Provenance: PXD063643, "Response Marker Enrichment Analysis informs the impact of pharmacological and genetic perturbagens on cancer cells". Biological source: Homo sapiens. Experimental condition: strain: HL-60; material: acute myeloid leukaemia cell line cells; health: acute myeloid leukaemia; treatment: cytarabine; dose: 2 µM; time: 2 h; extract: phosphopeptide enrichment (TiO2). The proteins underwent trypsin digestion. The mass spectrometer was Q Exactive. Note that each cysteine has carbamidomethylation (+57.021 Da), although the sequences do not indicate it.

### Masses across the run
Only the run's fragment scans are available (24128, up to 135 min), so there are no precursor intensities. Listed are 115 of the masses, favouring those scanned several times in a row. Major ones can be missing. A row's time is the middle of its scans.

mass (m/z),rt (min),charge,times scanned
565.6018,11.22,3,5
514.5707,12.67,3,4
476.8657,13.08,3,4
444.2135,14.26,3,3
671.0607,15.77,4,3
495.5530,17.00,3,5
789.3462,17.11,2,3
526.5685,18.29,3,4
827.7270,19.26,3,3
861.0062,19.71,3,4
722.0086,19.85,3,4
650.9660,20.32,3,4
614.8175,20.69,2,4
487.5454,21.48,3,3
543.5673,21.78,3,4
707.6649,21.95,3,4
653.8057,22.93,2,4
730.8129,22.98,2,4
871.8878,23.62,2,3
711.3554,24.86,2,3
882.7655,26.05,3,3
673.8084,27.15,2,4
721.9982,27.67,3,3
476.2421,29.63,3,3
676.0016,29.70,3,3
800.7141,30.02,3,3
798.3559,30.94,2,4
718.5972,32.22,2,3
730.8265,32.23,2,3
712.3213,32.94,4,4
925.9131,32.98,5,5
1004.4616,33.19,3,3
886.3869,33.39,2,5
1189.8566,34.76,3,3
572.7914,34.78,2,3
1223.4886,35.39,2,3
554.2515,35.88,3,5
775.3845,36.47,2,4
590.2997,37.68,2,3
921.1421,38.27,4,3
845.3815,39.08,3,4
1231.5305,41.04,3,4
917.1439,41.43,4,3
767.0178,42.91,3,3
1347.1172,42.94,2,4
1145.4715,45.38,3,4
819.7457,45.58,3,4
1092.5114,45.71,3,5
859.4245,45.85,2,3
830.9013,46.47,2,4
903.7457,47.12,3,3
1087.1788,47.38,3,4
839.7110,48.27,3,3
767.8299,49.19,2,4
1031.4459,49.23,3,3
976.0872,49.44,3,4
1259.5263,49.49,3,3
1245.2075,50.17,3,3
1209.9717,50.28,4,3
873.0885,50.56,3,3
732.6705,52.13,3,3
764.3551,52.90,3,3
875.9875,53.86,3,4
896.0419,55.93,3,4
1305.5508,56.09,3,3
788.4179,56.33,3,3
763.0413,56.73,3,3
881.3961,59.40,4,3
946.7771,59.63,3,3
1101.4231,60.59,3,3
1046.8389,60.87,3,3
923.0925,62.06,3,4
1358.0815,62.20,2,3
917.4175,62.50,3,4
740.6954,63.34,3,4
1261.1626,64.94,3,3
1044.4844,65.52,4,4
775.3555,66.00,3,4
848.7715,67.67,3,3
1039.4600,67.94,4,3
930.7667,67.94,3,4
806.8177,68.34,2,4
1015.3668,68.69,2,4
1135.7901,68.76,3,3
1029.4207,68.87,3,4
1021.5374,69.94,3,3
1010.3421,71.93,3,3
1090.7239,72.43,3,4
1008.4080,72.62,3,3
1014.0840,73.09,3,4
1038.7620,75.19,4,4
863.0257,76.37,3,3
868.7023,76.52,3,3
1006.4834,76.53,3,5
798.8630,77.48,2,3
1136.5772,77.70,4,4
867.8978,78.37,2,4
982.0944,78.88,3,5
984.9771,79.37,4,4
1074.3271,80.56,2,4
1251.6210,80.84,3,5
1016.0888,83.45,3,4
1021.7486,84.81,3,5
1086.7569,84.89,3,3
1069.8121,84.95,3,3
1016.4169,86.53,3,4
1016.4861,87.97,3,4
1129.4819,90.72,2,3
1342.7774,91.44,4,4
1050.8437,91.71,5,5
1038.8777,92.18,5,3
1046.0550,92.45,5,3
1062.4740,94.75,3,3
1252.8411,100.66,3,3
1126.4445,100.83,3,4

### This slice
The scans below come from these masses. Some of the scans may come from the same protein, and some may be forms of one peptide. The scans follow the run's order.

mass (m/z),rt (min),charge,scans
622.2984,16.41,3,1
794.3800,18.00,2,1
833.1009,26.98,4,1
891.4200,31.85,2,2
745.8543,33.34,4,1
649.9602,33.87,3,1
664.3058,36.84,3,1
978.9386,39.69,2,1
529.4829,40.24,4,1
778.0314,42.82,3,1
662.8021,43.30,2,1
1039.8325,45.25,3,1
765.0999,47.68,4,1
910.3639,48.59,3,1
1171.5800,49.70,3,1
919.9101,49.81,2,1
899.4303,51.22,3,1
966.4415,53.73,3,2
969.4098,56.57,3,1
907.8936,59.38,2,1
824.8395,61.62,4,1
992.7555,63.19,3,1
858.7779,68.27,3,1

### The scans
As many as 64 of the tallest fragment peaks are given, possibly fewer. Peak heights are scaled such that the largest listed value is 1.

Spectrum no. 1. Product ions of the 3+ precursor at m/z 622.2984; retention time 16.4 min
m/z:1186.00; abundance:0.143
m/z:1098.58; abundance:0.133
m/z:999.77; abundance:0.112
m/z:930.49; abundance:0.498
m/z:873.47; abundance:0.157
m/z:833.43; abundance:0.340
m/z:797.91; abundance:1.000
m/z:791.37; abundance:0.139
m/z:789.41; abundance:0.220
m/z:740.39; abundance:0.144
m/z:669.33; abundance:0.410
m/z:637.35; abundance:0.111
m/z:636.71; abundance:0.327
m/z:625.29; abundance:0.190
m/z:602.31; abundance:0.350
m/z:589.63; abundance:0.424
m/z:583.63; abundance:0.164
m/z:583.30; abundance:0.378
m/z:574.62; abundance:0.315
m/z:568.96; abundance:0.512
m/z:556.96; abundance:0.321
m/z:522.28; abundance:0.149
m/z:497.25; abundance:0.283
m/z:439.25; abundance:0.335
Identified fragments: {"602.31": "y5", "873.47": "y8", "930.49": "y9", "1098.58": "y11", "740.39": "y15-H3PO4^2+", "797.91": "y16-H3PO4^2+", "833.43": "y17-H3PO4^2+", "669.33": "b7-H3PO4", "583.30": "b13-H3PO4^2+", "589.63": "parent-H3PO4^3+"}
Shortlist:
1) TADGRVS[Phospho]PAGGTLDDKPK	fairly high

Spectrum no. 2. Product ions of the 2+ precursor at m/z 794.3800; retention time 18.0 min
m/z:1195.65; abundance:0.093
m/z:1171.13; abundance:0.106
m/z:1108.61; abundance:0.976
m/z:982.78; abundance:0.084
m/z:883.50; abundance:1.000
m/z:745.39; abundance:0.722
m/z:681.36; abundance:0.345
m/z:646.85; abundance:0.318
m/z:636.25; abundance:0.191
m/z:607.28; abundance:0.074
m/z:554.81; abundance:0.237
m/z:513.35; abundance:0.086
Identified fragments: {"513.35": "y4", "883.50": "y8", "1108.61": "y10", "554.81": "y10^2+", "1195.65": "y11", "646.85": "y12^2+", "681.36": "y13-H3PO4^2+", "607.28": "b7-H3PO4", "745.39": "parent-H3PO4^2+"}
Shortlist:
1) AGS[Phospho]PSPQPSGELPRK	fairly high

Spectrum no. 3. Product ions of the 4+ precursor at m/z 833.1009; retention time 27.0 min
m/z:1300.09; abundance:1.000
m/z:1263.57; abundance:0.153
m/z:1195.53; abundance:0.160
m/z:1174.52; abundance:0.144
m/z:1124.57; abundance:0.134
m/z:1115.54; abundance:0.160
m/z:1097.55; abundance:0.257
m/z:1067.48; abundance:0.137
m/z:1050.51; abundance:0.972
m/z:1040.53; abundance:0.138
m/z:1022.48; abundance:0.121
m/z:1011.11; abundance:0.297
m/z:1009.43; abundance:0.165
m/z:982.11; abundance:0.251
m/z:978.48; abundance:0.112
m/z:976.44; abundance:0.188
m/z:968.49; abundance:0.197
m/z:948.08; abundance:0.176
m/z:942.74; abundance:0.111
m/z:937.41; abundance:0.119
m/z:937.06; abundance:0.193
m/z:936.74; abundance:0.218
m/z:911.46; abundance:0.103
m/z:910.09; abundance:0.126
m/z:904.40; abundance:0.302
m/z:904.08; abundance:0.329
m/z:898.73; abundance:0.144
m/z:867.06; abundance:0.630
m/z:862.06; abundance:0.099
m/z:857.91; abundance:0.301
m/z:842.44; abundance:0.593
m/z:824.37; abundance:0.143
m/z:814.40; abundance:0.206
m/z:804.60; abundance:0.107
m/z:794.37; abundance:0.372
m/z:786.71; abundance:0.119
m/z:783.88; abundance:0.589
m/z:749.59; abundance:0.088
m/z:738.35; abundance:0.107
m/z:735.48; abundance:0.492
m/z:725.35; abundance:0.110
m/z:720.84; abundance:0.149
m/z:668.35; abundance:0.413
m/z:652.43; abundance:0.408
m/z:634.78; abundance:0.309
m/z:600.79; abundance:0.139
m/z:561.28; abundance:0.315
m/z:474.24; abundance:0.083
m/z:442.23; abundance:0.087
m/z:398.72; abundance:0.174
Identified fragments: {"668.35": "y5", "398.72": "y6^2+", "911.46": "y7", "600.79": "y10^2+", "857.91": "y14^2+", "978.48": "y16^2+", "1050.51": "y18^2+", "786.71": "y20^3+", "1009.43": "b27^3+", "720.84": "y12-NH3^2+", "1300.09": "y23-H3PO4^2+"}
Shortlist:
1) NSSTDQGS[Phospho]DEEGSLQKEQESAMDKHNLER	low
2) NS[Phospho]STDQGSDEEGSLQKEQESAMDKHNLER	very low
3) NSS[Phospho]TDQGSDEEGSLQKEQESAMDKHNLER	very low
4) NSST[Phospho]DQGSDEEGSLQKEQESAMDKHNLER	very low

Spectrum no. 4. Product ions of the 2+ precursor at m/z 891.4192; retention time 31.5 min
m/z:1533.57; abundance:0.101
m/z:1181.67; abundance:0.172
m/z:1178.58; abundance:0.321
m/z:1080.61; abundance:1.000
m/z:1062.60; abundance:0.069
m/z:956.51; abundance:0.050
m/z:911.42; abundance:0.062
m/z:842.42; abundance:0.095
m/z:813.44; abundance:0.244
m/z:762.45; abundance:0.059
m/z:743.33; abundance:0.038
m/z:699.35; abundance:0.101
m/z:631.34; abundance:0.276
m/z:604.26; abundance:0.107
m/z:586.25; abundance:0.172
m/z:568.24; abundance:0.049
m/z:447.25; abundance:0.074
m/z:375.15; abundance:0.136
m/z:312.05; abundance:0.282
Identified fragments: {"447.25": "y4", "631.34": "y6", "911.42": "y8", "1178.58": "y11", "375.15": "b4", "604.26": "b6", "813.44": "y8-H3PO4", "1080.61": "y11-H3PO4", "586.25": "b6-H2O", "842.42": "parent-H3PO4^2+"}
Shortlist:
1) GTDTQTPAVLS[Phospho]PSKTQA	fairly high

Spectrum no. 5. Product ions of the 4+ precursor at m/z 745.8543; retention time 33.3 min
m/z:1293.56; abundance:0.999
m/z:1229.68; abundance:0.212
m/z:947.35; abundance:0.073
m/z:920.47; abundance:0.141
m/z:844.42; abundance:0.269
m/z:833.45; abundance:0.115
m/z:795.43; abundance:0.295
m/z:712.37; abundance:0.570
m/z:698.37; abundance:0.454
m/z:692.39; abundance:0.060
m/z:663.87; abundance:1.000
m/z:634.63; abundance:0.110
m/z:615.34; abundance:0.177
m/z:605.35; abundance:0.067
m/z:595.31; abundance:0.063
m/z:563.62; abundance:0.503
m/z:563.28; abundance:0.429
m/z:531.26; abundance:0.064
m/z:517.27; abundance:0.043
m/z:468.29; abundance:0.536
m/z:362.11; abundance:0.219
Identified fragments: {"468.29": "y4", "605.35": "y5", "692.39": "y6", "920.47": "y8", "517.27": "y9^2+", "1229.68": "y11", "615.34": "y11^2+", "663.87": "y12^2+", "844.42": "y15^2+", "563.28": "y15^3+", "1293.56": "b12", "698.37": "y13-H3PO4^2+", "795.43": "y15-H3PO4^2+", "362.11": "PPS[Phospho] internal", "563.62": "y15^3+ 13C"}
Shortlist:
1) AFKPEETSSNSDPPS[Phospho]PPVLNNSHPVPR	fairly high

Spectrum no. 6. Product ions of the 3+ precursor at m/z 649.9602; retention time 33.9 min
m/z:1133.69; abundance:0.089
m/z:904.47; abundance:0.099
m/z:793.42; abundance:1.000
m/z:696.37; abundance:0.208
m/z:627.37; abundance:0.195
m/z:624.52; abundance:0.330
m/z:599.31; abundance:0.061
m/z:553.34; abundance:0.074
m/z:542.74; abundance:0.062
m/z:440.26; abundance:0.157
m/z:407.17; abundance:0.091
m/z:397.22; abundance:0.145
Identified fragments: {"599.31": "y5", "696.37": "y6", "793.42": "y7", "397.22": "y7^2+", "904.47": "y8-NH3"}
Shortlist:
1) MGSKS[Phospho]PGNTSQPPAFFSK	low
2) MGS[Phospho]KSPGNTSQPPAFFSK	very low
3) MGSKSPGNTS[Phospho]QPPAFFSK	very low
4) MGSKSPGNT[Phospho]SQPPAFFSK	very low

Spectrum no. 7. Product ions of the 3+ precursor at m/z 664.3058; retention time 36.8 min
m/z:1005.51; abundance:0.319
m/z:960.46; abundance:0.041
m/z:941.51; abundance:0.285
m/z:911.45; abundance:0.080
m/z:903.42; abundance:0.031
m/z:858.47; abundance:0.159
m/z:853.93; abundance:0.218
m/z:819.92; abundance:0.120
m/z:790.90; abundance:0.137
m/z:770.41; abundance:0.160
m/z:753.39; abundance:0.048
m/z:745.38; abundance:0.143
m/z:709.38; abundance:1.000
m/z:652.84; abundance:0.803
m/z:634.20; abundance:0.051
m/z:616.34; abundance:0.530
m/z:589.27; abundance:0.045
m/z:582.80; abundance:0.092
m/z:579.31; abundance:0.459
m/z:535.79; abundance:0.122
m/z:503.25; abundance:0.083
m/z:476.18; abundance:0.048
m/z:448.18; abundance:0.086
Identified fragments: {"770.41": "y7", "535.79": "y10^2+", "579.31": "y11^2+", "652.84": "y12^2+", "709.38": "y13^2+", "790.90": "y14^2+", "753.39": "y7-NH3", "853.93": "y16-H3PO4^2+", "911.45": "y17-H3PO4^2+", "476.18": "b5-H3PO4", "589.27": "b6-H3PO4"}
Shortlist:
1) ADS[Phospho]GYLFSGSRPPSQVSR	fairly high

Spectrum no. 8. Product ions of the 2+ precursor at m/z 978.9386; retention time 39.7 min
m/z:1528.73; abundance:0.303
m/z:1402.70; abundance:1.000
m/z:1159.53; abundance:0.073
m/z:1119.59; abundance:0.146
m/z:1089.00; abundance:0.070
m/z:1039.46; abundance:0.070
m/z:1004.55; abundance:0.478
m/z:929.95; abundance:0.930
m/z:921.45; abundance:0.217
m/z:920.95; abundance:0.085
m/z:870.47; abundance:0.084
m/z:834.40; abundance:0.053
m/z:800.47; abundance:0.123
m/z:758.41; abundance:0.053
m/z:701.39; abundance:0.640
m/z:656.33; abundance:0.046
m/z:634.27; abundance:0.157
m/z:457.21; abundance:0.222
Identified fragments: {"701.39": "y7", "800.47": "y8", "1004.55": "y10", "1119.59": "y11", "1402.70": "y14", "1528.73": "y16-H3PO4", "457.21": "b5-H3PO4", "929.95": "parent-H3PO4^2+"}
Shortlist:
1) SDKGS[Phospho]PGEDGFVPSALGTR	fairly high

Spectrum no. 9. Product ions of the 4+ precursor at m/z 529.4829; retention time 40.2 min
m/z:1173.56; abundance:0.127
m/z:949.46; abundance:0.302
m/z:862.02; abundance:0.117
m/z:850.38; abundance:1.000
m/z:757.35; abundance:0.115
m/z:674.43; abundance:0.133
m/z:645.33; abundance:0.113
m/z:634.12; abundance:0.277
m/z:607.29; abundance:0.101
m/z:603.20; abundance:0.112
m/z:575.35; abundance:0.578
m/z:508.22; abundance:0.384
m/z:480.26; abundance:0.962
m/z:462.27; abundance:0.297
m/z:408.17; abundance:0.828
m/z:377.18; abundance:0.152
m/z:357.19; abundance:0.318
Identified fragments: {"377.18": "y3", "508.22": "y4", "607.29": "y5", "850.38": "y7", "949.46": "y8", "1173.56": "y10", "603.20": "b5", "408.17": "b4-H3PO4"}
Shortlist:
1) HS[Phospho]SNPPLESHVGWVMDSR	low
2) HSS[Phospho]NPPLESHVGWVMDSR	very low

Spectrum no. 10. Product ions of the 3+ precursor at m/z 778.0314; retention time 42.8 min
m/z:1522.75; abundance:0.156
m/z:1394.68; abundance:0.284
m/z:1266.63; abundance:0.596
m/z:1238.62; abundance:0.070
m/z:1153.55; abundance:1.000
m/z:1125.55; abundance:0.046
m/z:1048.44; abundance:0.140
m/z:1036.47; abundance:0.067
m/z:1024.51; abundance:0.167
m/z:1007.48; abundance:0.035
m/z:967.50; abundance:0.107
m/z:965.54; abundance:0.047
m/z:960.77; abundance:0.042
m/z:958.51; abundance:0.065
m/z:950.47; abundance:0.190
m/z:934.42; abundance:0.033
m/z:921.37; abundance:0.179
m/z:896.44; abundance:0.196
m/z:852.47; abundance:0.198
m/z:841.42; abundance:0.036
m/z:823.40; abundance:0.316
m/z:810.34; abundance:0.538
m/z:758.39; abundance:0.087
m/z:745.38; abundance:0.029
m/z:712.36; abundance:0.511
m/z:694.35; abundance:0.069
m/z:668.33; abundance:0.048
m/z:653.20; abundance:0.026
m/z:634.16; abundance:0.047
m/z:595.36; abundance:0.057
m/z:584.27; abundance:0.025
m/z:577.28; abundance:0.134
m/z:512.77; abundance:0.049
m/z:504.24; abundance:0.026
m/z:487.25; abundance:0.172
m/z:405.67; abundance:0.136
Identified fragments: {"810.34": "y6", "405.67": "y6^2+", "668.33": "b6", "896.44": "b8", "1024.51": "b9", "1153.55": "b10", "577.28": "b10^2+", "1266.63": "b11", "1394.68": "b12", "1522.75": "b13", "487.25": "y4-H3PO4", "712.36": "y6-H3PO4", "921.37": "y7-NH3", "1048.44": "y8-H2O", "1007.48": "b9-NH3", "504.24": "b9-NH3^2+", "1125.55": "a10", "745.38": "parent-H3PO4^3+", "595.36": "PLRLD internal"}
Shortlist:
1) ADDPLRLDQELQQPQT[Phospho]QEK	fairly high

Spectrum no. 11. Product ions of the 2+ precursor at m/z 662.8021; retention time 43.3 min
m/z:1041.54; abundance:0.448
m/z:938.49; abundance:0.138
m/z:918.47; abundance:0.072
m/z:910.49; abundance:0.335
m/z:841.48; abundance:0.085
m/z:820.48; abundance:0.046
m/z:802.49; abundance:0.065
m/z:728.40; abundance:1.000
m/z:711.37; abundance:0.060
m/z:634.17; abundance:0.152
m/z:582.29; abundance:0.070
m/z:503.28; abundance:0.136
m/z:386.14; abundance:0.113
Identified fragments: {"503.28": "y4", "728.40": "y6", "841.48": "y7", "711.37": "y6-NH3", "910.49": "y8-H3PO4", "1041.54": "y9-H3PO4", "582.29": "PQLNE internal"}
Shortlist:
1) NAMS[Phospho]LPQLNEK	high

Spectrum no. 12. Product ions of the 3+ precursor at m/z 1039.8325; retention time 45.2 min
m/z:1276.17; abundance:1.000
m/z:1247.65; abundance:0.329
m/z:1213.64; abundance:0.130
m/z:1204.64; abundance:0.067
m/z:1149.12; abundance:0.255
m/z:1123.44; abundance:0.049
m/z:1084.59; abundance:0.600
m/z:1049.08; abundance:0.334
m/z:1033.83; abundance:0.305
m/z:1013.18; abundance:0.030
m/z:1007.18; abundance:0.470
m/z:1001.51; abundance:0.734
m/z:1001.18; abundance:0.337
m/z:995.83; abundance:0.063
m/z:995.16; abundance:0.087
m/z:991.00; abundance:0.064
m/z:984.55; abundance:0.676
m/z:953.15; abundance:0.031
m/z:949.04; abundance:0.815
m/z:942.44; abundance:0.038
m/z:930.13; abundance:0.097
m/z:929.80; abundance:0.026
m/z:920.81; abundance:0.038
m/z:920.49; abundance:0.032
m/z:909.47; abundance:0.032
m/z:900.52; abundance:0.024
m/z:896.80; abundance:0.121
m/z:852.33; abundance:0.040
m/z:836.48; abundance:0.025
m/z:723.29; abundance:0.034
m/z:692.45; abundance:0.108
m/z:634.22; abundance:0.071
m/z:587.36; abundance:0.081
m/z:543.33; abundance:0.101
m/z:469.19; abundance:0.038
Identified fragments: {"692.45": "y6", "587.36": "y10^2+", "836.48": "y16^2+", "900.52": "y18^2+", "949.04": "y19^2+", "984.55": "y20^2+", "1049.08": "y21^2+", "1084.59": "y22^2+", "1149.12": "y23^2+", "469.19": "b4", "1204.64": "y24-NH3^2+", "1247.65": "y25-H3PO4^2+", "1276.17": "y26-H3PO4^2+", "723.29": "b7-H3PO4", "852.33": "b8-H3PO4", "1123.44": "b11-H3PO4", "1007.18": "parent-H3PO4^3+", "1033.83": "parent-H2O^3+"}
Shortlist:
1) EMAHGS[Phospho]QEAEAPGAVAGAAEVPREPPILPR	fairly high

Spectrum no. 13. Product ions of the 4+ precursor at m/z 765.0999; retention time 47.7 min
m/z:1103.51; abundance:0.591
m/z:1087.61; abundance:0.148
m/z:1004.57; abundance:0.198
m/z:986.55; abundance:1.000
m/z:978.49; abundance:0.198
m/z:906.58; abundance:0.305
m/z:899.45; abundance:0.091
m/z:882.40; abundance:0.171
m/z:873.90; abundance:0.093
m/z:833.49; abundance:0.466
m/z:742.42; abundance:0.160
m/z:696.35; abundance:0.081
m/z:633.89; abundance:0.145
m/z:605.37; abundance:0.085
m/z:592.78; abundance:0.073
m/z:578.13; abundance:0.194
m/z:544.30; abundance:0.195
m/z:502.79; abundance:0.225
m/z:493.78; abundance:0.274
Identified fragments: {"605.37": "y5", "742.42": "y6", "986.55": "y8", "493.78": "y8^2+", "1087.61": "y9", "544.30": "y9^2+"}
Shortlist:
1) LGKPS[Phospho]AHASQSFCESSSETPFHFTLPK	very low
2) LGKPSAHASQSFCES[Phospho]SSETPFHFTLPK	very low
3) LGKPSAHASQSFCESS[Phospho]SETPFHFTLPK	very low
4) LGKPSAHAS[Phospho]QSFCESSSETPFHFTLPK	very low

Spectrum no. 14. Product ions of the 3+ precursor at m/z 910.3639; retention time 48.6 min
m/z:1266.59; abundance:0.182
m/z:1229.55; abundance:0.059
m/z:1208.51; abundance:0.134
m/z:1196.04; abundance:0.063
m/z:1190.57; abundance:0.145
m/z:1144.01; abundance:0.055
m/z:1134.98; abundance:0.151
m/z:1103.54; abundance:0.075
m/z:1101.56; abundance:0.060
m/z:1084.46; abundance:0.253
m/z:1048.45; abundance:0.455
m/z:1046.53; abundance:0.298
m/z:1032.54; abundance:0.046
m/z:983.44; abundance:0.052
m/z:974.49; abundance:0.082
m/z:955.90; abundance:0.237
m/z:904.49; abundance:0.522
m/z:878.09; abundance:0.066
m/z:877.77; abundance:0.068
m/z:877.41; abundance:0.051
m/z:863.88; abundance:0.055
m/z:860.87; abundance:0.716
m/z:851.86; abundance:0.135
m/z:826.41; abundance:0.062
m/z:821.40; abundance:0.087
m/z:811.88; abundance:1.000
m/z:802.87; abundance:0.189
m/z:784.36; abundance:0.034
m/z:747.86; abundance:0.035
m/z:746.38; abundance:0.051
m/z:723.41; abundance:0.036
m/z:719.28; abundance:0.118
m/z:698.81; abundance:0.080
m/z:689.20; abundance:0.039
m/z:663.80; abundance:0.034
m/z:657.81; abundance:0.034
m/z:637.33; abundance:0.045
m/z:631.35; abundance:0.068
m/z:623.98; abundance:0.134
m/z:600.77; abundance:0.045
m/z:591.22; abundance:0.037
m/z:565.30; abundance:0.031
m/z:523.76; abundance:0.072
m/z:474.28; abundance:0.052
Identified fragments: {"631.35": "y5", "746.38": "y6", "974.49": "y8", "1103.54": "y9", "1266.59": "y10", "863.88": "y14^2+", "955.90": "y16-H3PO4^2+", "1134.98": "y19-H3PO4^2+", "1208.51": "y20-H3PO4^2+"}
Shortlist:
1) NTFTAWS[Phospho]DEESDYEIDDRDVNK	medium
2) NTFTAWSDEES[Phospho]DYEIDDRDVNK	very low

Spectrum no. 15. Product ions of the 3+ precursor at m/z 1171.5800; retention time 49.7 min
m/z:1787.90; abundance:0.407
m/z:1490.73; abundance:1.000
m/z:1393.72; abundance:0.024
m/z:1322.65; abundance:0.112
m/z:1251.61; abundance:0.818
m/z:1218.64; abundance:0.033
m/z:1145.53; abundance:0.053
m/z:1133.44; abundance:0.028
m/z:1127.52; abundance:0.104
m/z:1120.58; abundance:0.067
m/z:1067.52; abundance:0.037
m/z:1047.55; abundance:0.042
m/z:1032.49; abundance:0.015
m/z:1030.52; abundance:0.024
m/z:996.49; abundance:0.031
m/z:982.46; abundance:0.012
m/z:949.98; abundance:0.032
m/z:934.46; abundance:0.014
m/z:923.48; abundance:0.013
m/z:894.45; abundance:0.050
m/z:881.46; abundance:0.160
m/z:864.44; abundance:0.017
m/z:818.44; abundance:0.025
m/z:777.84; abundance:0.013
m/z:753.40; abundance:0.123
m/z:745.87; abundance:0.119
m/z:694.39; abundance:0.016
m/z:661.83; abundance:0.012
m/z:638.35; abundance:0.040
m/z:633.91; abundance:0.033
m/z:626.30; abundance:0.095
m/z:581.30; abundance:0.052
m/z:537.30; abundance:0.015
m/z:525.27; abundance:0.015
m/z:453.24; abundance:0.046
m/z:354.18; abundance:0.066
Identified fragments: {"753.40": "y6", "881.46": "y7", "996.49": "y8", "1067.52": "y9", "1251.61": "y11", "626.30": "y11^2+", "1322.65": "y12", "661.83": "y12^2+", "1490.73": "y14", "745.87": "y14^2+", "1787.90": "y17", "894.45": "y17^2+", "1145.53": "b10", "864.44": "y7-NH3", "949.98": "y18-NH3^2+", "934.46": "b9-H3PO4", "1047.55": "b10-H3PO4", "1127.52": "b10-H2O", "537.30": "PSLPAA internal", "581.30": "PQQVQ internal", "638.35": "PPTTQL internal"}
Shortlist:
1) QTPT[Phospho]PPTTQLPQQVQPSLPAAPSADQPQQQPR	very low
2) QT[Phospho]PTPPTTQLPQQVQPSLPAAPSADQPQQQPR	very low
3) QTPTPPT[Phospho]TQLPQQVQPSLPAAPSADQPQQQPR	very low
4) QTPTPPTT[Phospho]QLPQQVQPSLPAAPSADQPQQQPR	very low

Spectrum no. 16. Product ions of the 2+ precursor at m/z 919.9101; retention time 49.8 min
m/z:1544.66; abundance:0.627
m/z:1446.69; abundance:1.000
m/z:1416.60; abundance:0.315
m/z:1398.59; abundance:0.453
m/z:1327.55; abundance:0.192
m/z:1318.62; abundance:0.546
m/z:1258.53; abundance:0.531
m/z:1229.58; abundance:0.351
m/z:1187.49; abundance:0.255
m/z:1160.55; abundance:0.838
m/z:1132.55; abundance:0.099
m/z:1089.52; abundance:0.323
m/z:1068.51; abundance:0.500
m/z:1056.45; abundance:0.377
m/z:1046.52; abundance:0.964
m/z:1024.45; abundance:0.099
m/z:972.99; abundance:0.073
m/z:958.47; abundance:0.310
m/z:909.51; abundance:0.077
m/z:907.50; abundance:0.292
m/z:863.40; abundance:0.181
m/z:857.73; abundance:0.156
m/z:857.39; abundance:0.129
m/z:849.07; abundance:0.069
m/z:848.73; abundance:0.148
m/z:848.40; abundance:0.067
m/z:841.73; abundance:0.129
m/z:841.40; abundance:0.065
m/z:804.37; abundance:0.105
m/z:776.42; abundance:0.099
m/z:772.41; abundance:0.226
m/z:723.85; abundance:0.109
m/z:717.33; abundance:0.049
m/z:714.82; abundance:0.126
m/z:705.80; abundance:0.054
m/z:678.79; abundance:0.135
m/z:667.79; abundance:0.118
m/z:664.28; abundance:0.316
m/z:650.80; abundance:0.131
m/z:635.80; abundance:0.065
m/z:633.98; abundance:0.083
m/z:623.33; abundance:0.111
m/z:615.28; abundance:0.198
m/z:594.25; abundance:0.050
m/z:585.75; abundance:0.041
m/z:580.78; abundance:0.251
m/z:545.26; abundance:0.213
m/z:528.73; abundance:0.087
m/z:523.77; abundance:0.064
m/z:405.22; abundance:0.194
Identified fragments: {"1056.45": "b10", "528.73": "b10^2+", "1187.49": "b11", "594.25": "b11^2+", "1258.53": "b12", "1416.60": "b14", "1544.66": "b15", "405.22": "y3-H2O", "772.41": "b8-H3PO4", "958.47": "b10-H3PO4", "1089.52": "b11-H3PO4", "545.26": "b11-H3PO4^2+", "1160.55": "b12-H3PO4", "580.78": "b12-H3PO4^2+", "1327.55": "b13-H2O", "664.28": "b13-H2O^2+", "1318.62": "b14-H3PO4", "1398.59": "b14-H2O", "1446.69": "b15-H3PO4", "723.85": "b15-H3PO4^2+"}
Shortlist:
1) YAGALRAS[Phospho]GEMASAQYI	very low

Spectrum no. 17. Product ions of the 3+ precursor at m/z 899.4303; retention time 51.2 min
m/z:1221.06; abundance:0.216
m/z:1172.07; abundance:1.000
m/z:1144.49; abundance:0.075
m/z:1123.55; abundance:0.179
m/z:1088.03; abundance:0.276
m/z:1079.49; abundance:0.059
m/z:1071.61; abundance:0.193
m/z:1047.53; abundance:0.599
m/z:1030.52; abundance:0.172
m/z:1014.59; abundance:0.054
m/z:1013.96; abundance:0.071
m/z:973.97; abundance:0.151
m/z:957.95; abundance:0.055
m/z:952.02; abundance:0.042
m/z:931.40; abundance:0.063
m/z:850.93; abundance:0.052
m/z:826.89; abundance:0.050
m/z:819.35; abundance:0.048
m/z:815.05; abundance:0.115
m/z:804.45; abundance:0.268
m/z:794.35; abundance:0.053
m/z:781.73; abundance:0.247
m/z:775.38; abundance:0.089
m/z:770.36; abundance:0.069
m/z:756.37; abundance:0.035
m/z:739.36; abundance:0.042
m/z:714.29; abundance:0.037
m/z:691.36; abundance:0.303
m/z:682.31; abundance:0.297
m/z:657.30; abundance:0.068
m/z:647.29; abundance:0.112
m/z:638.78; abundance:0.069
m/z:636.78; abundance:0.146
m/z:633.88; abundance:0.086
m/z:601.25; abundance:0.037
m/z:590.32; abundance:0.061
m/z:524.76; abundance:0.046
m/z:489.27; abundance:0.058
Identified fragments: {"489.27": "y5", "590.32": "y6", "691.36": "y7", "804.45": "y8", "1014.59": "y10", "1071.61": "y11", "1079.49": "y20^2+", "1221.06": "y23^2+", "973.97": "y19-H3PO4^2+", "1013.96": "y19-H2O^2+", "1030.52": "y20-H3PO4^2+", "1088.03": "y21-H3PO4^2+", "1123.55": "y22-H3PO4^2+", "1172.07": "y23-H3PO4^2+"}
Shortlist:
1) ALAPADLMEHHS[Phospho]GSQGPLLTTGDLGK	low
2) ALAPADLMEHHSGS[Phospho]QGPLLTTGDLGK	low

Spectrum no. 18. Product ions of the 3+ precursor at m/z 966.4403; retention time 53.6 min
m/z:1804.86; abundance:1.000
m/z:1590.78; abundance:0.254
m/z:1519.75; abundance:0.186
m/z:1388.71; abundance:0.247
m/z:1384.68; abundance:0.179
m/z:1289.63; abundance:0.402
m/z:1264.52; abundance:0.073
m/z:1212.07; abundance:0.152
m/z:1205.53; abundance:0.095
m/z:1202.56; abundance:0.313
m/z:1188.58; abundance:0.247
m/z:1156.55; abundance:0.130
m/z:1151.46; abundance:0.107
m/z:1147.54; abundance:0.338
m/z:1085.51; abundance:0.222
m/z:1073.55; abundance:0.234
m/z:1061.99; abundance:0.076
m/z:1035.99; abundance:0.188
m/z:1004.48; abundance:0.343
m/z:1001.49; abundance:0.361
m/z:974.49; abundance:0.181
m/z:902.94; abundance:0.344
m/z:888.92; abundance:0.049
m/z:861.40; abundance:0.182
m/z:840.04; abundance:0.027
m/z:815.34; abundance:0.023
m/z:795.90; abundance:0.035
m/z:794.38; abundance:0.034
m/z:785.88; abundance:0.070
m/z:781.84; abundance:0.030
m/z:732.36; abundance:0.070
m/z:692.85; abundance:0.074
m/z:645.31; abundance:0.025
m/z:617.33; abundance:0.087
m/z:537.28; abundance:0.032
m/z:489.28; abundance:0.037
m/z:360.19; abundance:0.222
Identified fragments: {"489.28": "y4", "617.33": "y5", "732.36": "y6", "861.40": "y7", "974.49": "y8", "1073.55": "y9", "537.28": "y9^2+", "1188.58": "y10", "1289.63": "y11", "645.31": "y11^2+", "1388.71": "y12", "1519.75": "y13", "1590.78": "y14", "795.90": "y14^2+", "888.92": "y16^2+", "1001.49": "y18^2+", "1205.53": "y22^2+", "360.19": "b3", "1035.99": "y19-H3PO4^2+", "1156.55": "y22-H3PO4^2+"}
Shortlist:
1) M[Oxidation]VIQGPSS[Phospho]PQGEAMVTDVLEDQKEGR	fairly high

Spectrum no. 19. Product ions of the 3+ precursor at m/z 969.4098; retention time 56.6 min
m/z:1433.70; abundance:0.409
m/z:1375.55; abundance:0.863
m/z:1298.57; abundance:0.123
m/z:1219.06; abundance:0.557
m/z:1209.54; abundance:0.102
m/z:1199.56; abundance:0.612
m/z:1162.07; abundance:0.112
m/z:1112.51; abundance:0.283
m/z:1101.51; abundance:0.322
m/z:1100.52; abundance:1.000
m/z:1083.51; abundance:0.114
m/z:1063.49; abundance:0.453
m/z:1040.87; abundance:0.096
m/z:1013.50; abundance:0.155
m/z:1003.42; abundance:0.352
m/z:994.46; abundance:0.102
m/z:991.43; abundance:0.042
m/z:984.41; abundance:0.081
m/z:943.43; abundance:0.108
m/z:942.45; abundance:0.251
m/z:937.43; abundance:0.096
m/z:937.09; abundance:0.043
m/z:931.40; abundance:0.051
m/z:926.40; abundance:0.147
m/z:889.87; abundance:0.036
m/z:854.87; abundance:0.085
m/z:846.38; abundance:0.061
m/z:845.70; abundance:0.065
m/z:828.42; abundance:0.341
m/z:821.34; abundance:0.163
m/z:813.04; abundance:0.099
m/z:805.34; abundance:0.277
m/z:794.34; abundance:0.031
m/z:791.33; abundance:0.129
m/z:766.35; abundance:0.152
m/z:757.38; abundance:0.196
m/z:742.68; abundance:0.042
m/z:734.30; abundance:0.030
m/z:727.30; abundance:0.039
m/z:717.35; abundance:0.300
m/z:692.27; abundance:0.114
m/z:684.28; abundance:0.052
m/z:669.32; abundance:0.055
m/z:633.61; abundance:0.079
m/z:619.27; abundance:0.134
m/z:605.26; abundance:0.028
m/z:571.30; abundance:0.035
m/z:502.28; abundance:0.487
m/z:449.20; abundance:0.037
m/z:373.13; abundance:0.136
Identified fragments: {"502.28": "y4", "926.40": "y7", "766.35": "y13^2+", "373.13": "b3", "684.28": "b6", "821.34": "b7", "984.41": "b8", "1375.55": "b11", "805.34": "b13^2+", "854.87": "b14^2+", "571.30": "y5-H3PO4", "757.38": "y6-H3PO4", "828.42": "y7-H3PO4", "942.45": "y8-H3PO4", "1013.50": "y9-H3PO4", "1100.52": "y10-H3PO4", "1433.70": "y13-H3PO4", "717.35": "y13-H3PO4^2+", "994.46": "y17-H3PO4^2+", "1112.51": "y19-H3PO4^2+", "889.87": "b15-NH3^2+"}
Shortlist:
1) DQEPDVHYDFEPHVSANAWS[Phospho]PVMR	high

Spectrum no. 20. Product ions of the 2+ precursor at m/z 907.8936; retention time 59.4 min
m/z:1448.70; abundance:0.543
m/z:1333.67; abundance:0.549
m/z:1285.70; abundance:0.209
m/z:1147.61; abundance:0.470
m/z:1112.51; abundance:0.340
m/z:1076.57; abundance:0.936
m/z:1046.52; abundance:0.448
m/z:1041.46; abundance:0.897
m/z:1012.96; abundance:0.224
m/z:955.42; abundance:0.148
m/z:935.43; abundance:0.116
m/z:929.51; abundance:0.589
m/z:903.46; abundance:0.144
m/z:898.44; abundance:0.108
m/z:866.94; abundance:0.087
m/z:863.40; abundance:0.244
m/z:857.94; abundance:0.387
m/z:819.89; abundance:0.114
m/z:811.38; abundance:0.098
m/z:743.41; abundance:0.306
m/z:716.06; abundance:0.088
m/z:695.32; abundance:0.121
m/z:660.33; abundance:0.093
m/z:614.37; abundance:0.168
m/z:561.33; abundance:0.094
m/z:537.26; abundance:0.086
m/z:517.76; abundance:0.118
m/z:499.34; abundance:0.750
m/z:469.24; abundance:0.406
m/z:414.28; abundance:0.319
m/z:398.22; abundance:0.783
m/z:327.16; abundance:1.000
Identified fragments: -
Shortlist: not identified

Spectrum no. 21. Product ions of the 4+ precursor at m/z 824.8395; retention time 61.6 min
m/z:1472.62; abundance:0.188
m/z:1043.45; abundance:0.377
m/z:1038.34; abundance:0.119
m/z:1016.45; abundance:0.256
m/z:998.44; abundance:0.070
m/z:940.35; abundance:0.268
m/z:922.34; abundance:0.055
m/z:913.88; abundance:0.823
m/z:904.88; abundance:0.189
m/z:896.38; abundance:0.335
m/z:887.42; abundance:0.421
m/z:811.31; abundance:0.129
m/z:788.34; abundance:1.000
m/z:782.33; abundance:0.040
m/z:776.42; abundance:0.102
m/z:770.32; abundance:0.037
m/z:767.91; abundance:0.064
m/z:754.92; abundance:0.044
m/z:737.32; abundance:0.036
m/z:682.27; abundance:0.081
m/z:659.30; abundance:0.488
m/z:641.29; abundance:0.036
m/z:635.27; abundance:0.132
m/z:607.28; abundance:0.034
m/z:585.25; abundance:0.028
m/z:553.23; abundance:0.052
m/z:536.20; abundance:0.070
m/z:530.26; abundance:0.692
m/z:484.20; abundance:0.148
Identified fragments: {"530.26": "y4", "659.30": "y5", "788.34": "y6", "887.42": "y7", "1016.45": "y8", "536.20": "b4", "635.27": "b5", "782.33": "b6", "896.38": "b8", "1043.45": "b9", "641.29": "y5-H2O", "770.32": "y6-H2O", "998.44": "y8-H2O", "1472.62": "y12-H3PO4", "913.88": "y15-H3PO4^2+", "484.20": "EPQE internal"}
Shortlist:
1) YQDEVFGGFVTEPQEES[Phospho]EEEVEEPEER	fairly high

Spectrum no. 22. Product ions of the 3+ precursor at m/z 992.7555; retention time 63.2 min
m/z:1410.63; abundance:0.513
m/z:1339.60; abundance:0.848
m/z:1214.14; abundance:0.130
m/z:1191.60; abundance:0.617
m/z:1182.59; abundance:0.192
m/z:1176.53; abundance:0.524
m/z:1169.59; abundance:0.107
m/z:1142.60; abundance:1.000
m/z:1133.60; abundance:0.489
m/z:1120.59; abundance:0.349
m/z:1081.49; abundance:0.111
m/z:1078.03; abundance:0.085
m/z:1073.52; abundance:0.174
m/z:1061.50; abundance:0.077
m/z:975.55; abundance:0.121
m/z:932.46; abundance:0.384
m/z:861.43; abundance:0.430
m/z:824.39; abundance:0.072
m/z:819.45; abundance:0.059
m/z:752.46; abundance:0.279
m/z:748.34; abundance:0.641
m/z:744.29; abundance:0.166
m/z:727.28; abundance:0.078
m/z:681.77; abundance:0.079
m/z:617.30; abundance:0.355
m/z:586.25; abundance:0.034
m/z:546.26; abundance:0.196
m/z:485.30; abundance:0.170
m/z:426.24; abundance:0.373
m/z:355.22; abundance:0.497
Identified fragments: {"546.26": "y4", "617.30": "y5", "748.34": "y6", "861.43": "y7", "932.46": "y8", "1061.50": "y9", "1176.53": "y10", "1339.60": "y11", "1410.63": "y12", "1081.49": "b11-H3PO4"}
Shortlist:
1) QEPLGS[Phospho]DSEGVNCLAYDEAIMAQQDR	low
2) QEPLGSDS[Phospho]EGVNCLAYDEAIMAQQDR	low

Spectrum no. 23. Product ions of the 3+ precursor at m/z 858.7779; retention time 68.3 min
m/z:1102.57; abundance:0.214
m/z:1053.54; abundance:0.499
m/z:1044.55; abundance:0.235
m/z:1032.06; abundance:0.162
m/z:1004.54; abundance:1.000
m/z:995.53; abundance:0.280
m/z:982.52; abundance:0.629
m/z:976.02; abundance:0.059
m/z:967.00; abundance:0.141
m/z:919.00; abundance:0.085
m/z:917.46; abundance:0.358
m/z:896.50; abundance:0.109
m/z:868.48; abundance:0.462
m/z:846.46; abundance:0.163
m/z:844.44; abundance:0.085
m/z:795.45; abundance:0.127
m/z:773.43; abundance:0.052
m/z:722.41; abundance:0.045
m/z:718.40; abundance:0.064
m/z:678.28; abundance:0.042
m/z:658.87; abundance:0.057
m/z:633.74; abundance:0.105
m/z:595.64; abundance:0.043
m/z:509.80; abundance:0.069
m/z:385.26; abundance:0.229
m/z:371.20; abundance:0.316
Identified fragments: {"385.26": "y3", "917.46": "y16^2+", "967.00": "y17^2+", "1102.57": "y20^2+", "371.20": "b3", "509.80": "y9-H3PO4^2+", "868.48": "y16-H3PO4^2+"}
Shortlist:
1) LAWVGDVFTATPAEPRPLTS[Phospho]PLR	low
2) LAWVGDVFTAT[Phospho]PAEPRPLTSPLR	very low
3) LAWVGDVFTATPAEPRPLT[Phospho]SPLR	very low

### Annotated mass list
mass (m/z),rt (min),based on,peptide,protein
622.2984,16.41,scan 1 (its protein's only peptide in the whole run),TADGRVS[Phospho]PAGGTLDDKPK,BBX (rests on one peptide)
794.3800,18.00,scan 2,AGS[Phospho]PSPQPSGELPRK,ARHGAP45
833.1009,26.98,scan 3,NSSTDQGS[Phospho]DEEGSLQKEQESAMDKHNLER (site uncertain),GTF3C1
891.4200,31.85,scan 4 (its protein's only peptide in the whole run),GTDTQTPAVLS[Phospho]PSKTQA,NOP2 (rests on one peptide)
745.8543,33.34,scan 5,AFKPEETSSNSDPPS[Phospho]PPVLNNSHPVPR,ZFC3H1
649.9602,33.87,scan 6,MGSKS[Phospho]PGNTSQPPAFFSK (only a guess),"NCOR2, if the peptide is right"
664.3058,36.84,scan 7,ADS[Phospho]GYLFSGSRPPSQVSR,TMEM201
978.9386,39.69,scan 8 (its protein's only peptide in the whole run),SDKGS[Phospho]PGEDGFVPSALGTR,EEF1AKMT2 (rests on one peptide)
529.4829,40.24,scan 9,HS[Phospho]SNPPLESHVGWVMDSR (site uncertain),LARP1
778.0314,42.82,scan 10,ADDPLRLDQELQQPQT[Phospho]QEK,TP53BP1
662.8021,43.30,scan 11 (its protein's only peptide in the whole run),NAMS[Phospho]LPQLNEK,CDC42EP4 (rests on one peptide)
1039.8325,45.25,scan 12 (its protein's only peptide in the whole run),EMAHGS[Phospho]QEAEAPGAVAGAAEVPREPPILPR,NUDCD3 (rests on one peptide)
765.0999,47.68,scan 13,LGKPS[Phospho]AHASQSFCESSSETPFHFTLPK (only a guess),"TP53BP1, if the peptide is right"
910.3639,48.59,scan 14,NTFTAWS[Phospho]DEESDYEIDDRDVNK (site uncertain),LARP1
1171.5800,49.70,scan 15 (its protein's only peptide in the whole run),QTPT[Phospho]PPTTQLPQQVQPSLPAAPSADQPQQQPR (site uncertain),EP300 (rests on one peptide)
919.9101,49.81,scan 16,YAGALRAS[Phospho]GEMASAQYI (only a guess),"USP14, if the peptide is right"
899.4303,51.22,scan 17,ALAPADLMEHHS[Phospho]GSQGPLLTTGDLGK (site uncertain),MED1
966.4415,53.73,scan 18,M[Oxidation]VIQGPSS[Phospho]PQGEAMVTDVLEDQKEGR,TP53BP1
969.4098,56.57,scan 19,DQEPDVHYDFEPHVSANAWS[Phospho]PVMR,ARHGAP45
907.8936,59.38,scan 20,no label,-
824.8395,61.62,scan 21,YQDEVFGGFVTEPQEES[Phospho]EEEVEEPEER,G3BP1
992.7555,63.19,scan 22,QEPLGS[Phospho]DSEGVNCLAYDEAIMAQQDR (site uncertain),OTUB1
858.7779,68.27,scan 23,LAWVGDVFTATPAEPRPLTS[Phospho]PLR (only a guess),"PRRC2A, if the peptide is right"

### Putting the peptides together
- Scans 2 and 19: 2 peptides of Rho GTPase-activating protein 45 (ARHGAP45, Q92619). These scans cover residues 21-35 and 550-573 of its 1136 residues.
- Scans 9 and 14: 2 peptides of La-related protein 1 (LARP1, Q6PKG0). These scans cover residues 621-642 and 822-839 of its 1096 residues.
- Scans 10 and 18: 2 peptides of TP53-binding protein 1 (TP53BP1, Q12888). These scans cover residues 840-858 and 1107-1132 of its 1972 residues. Scan 13 may belong here too.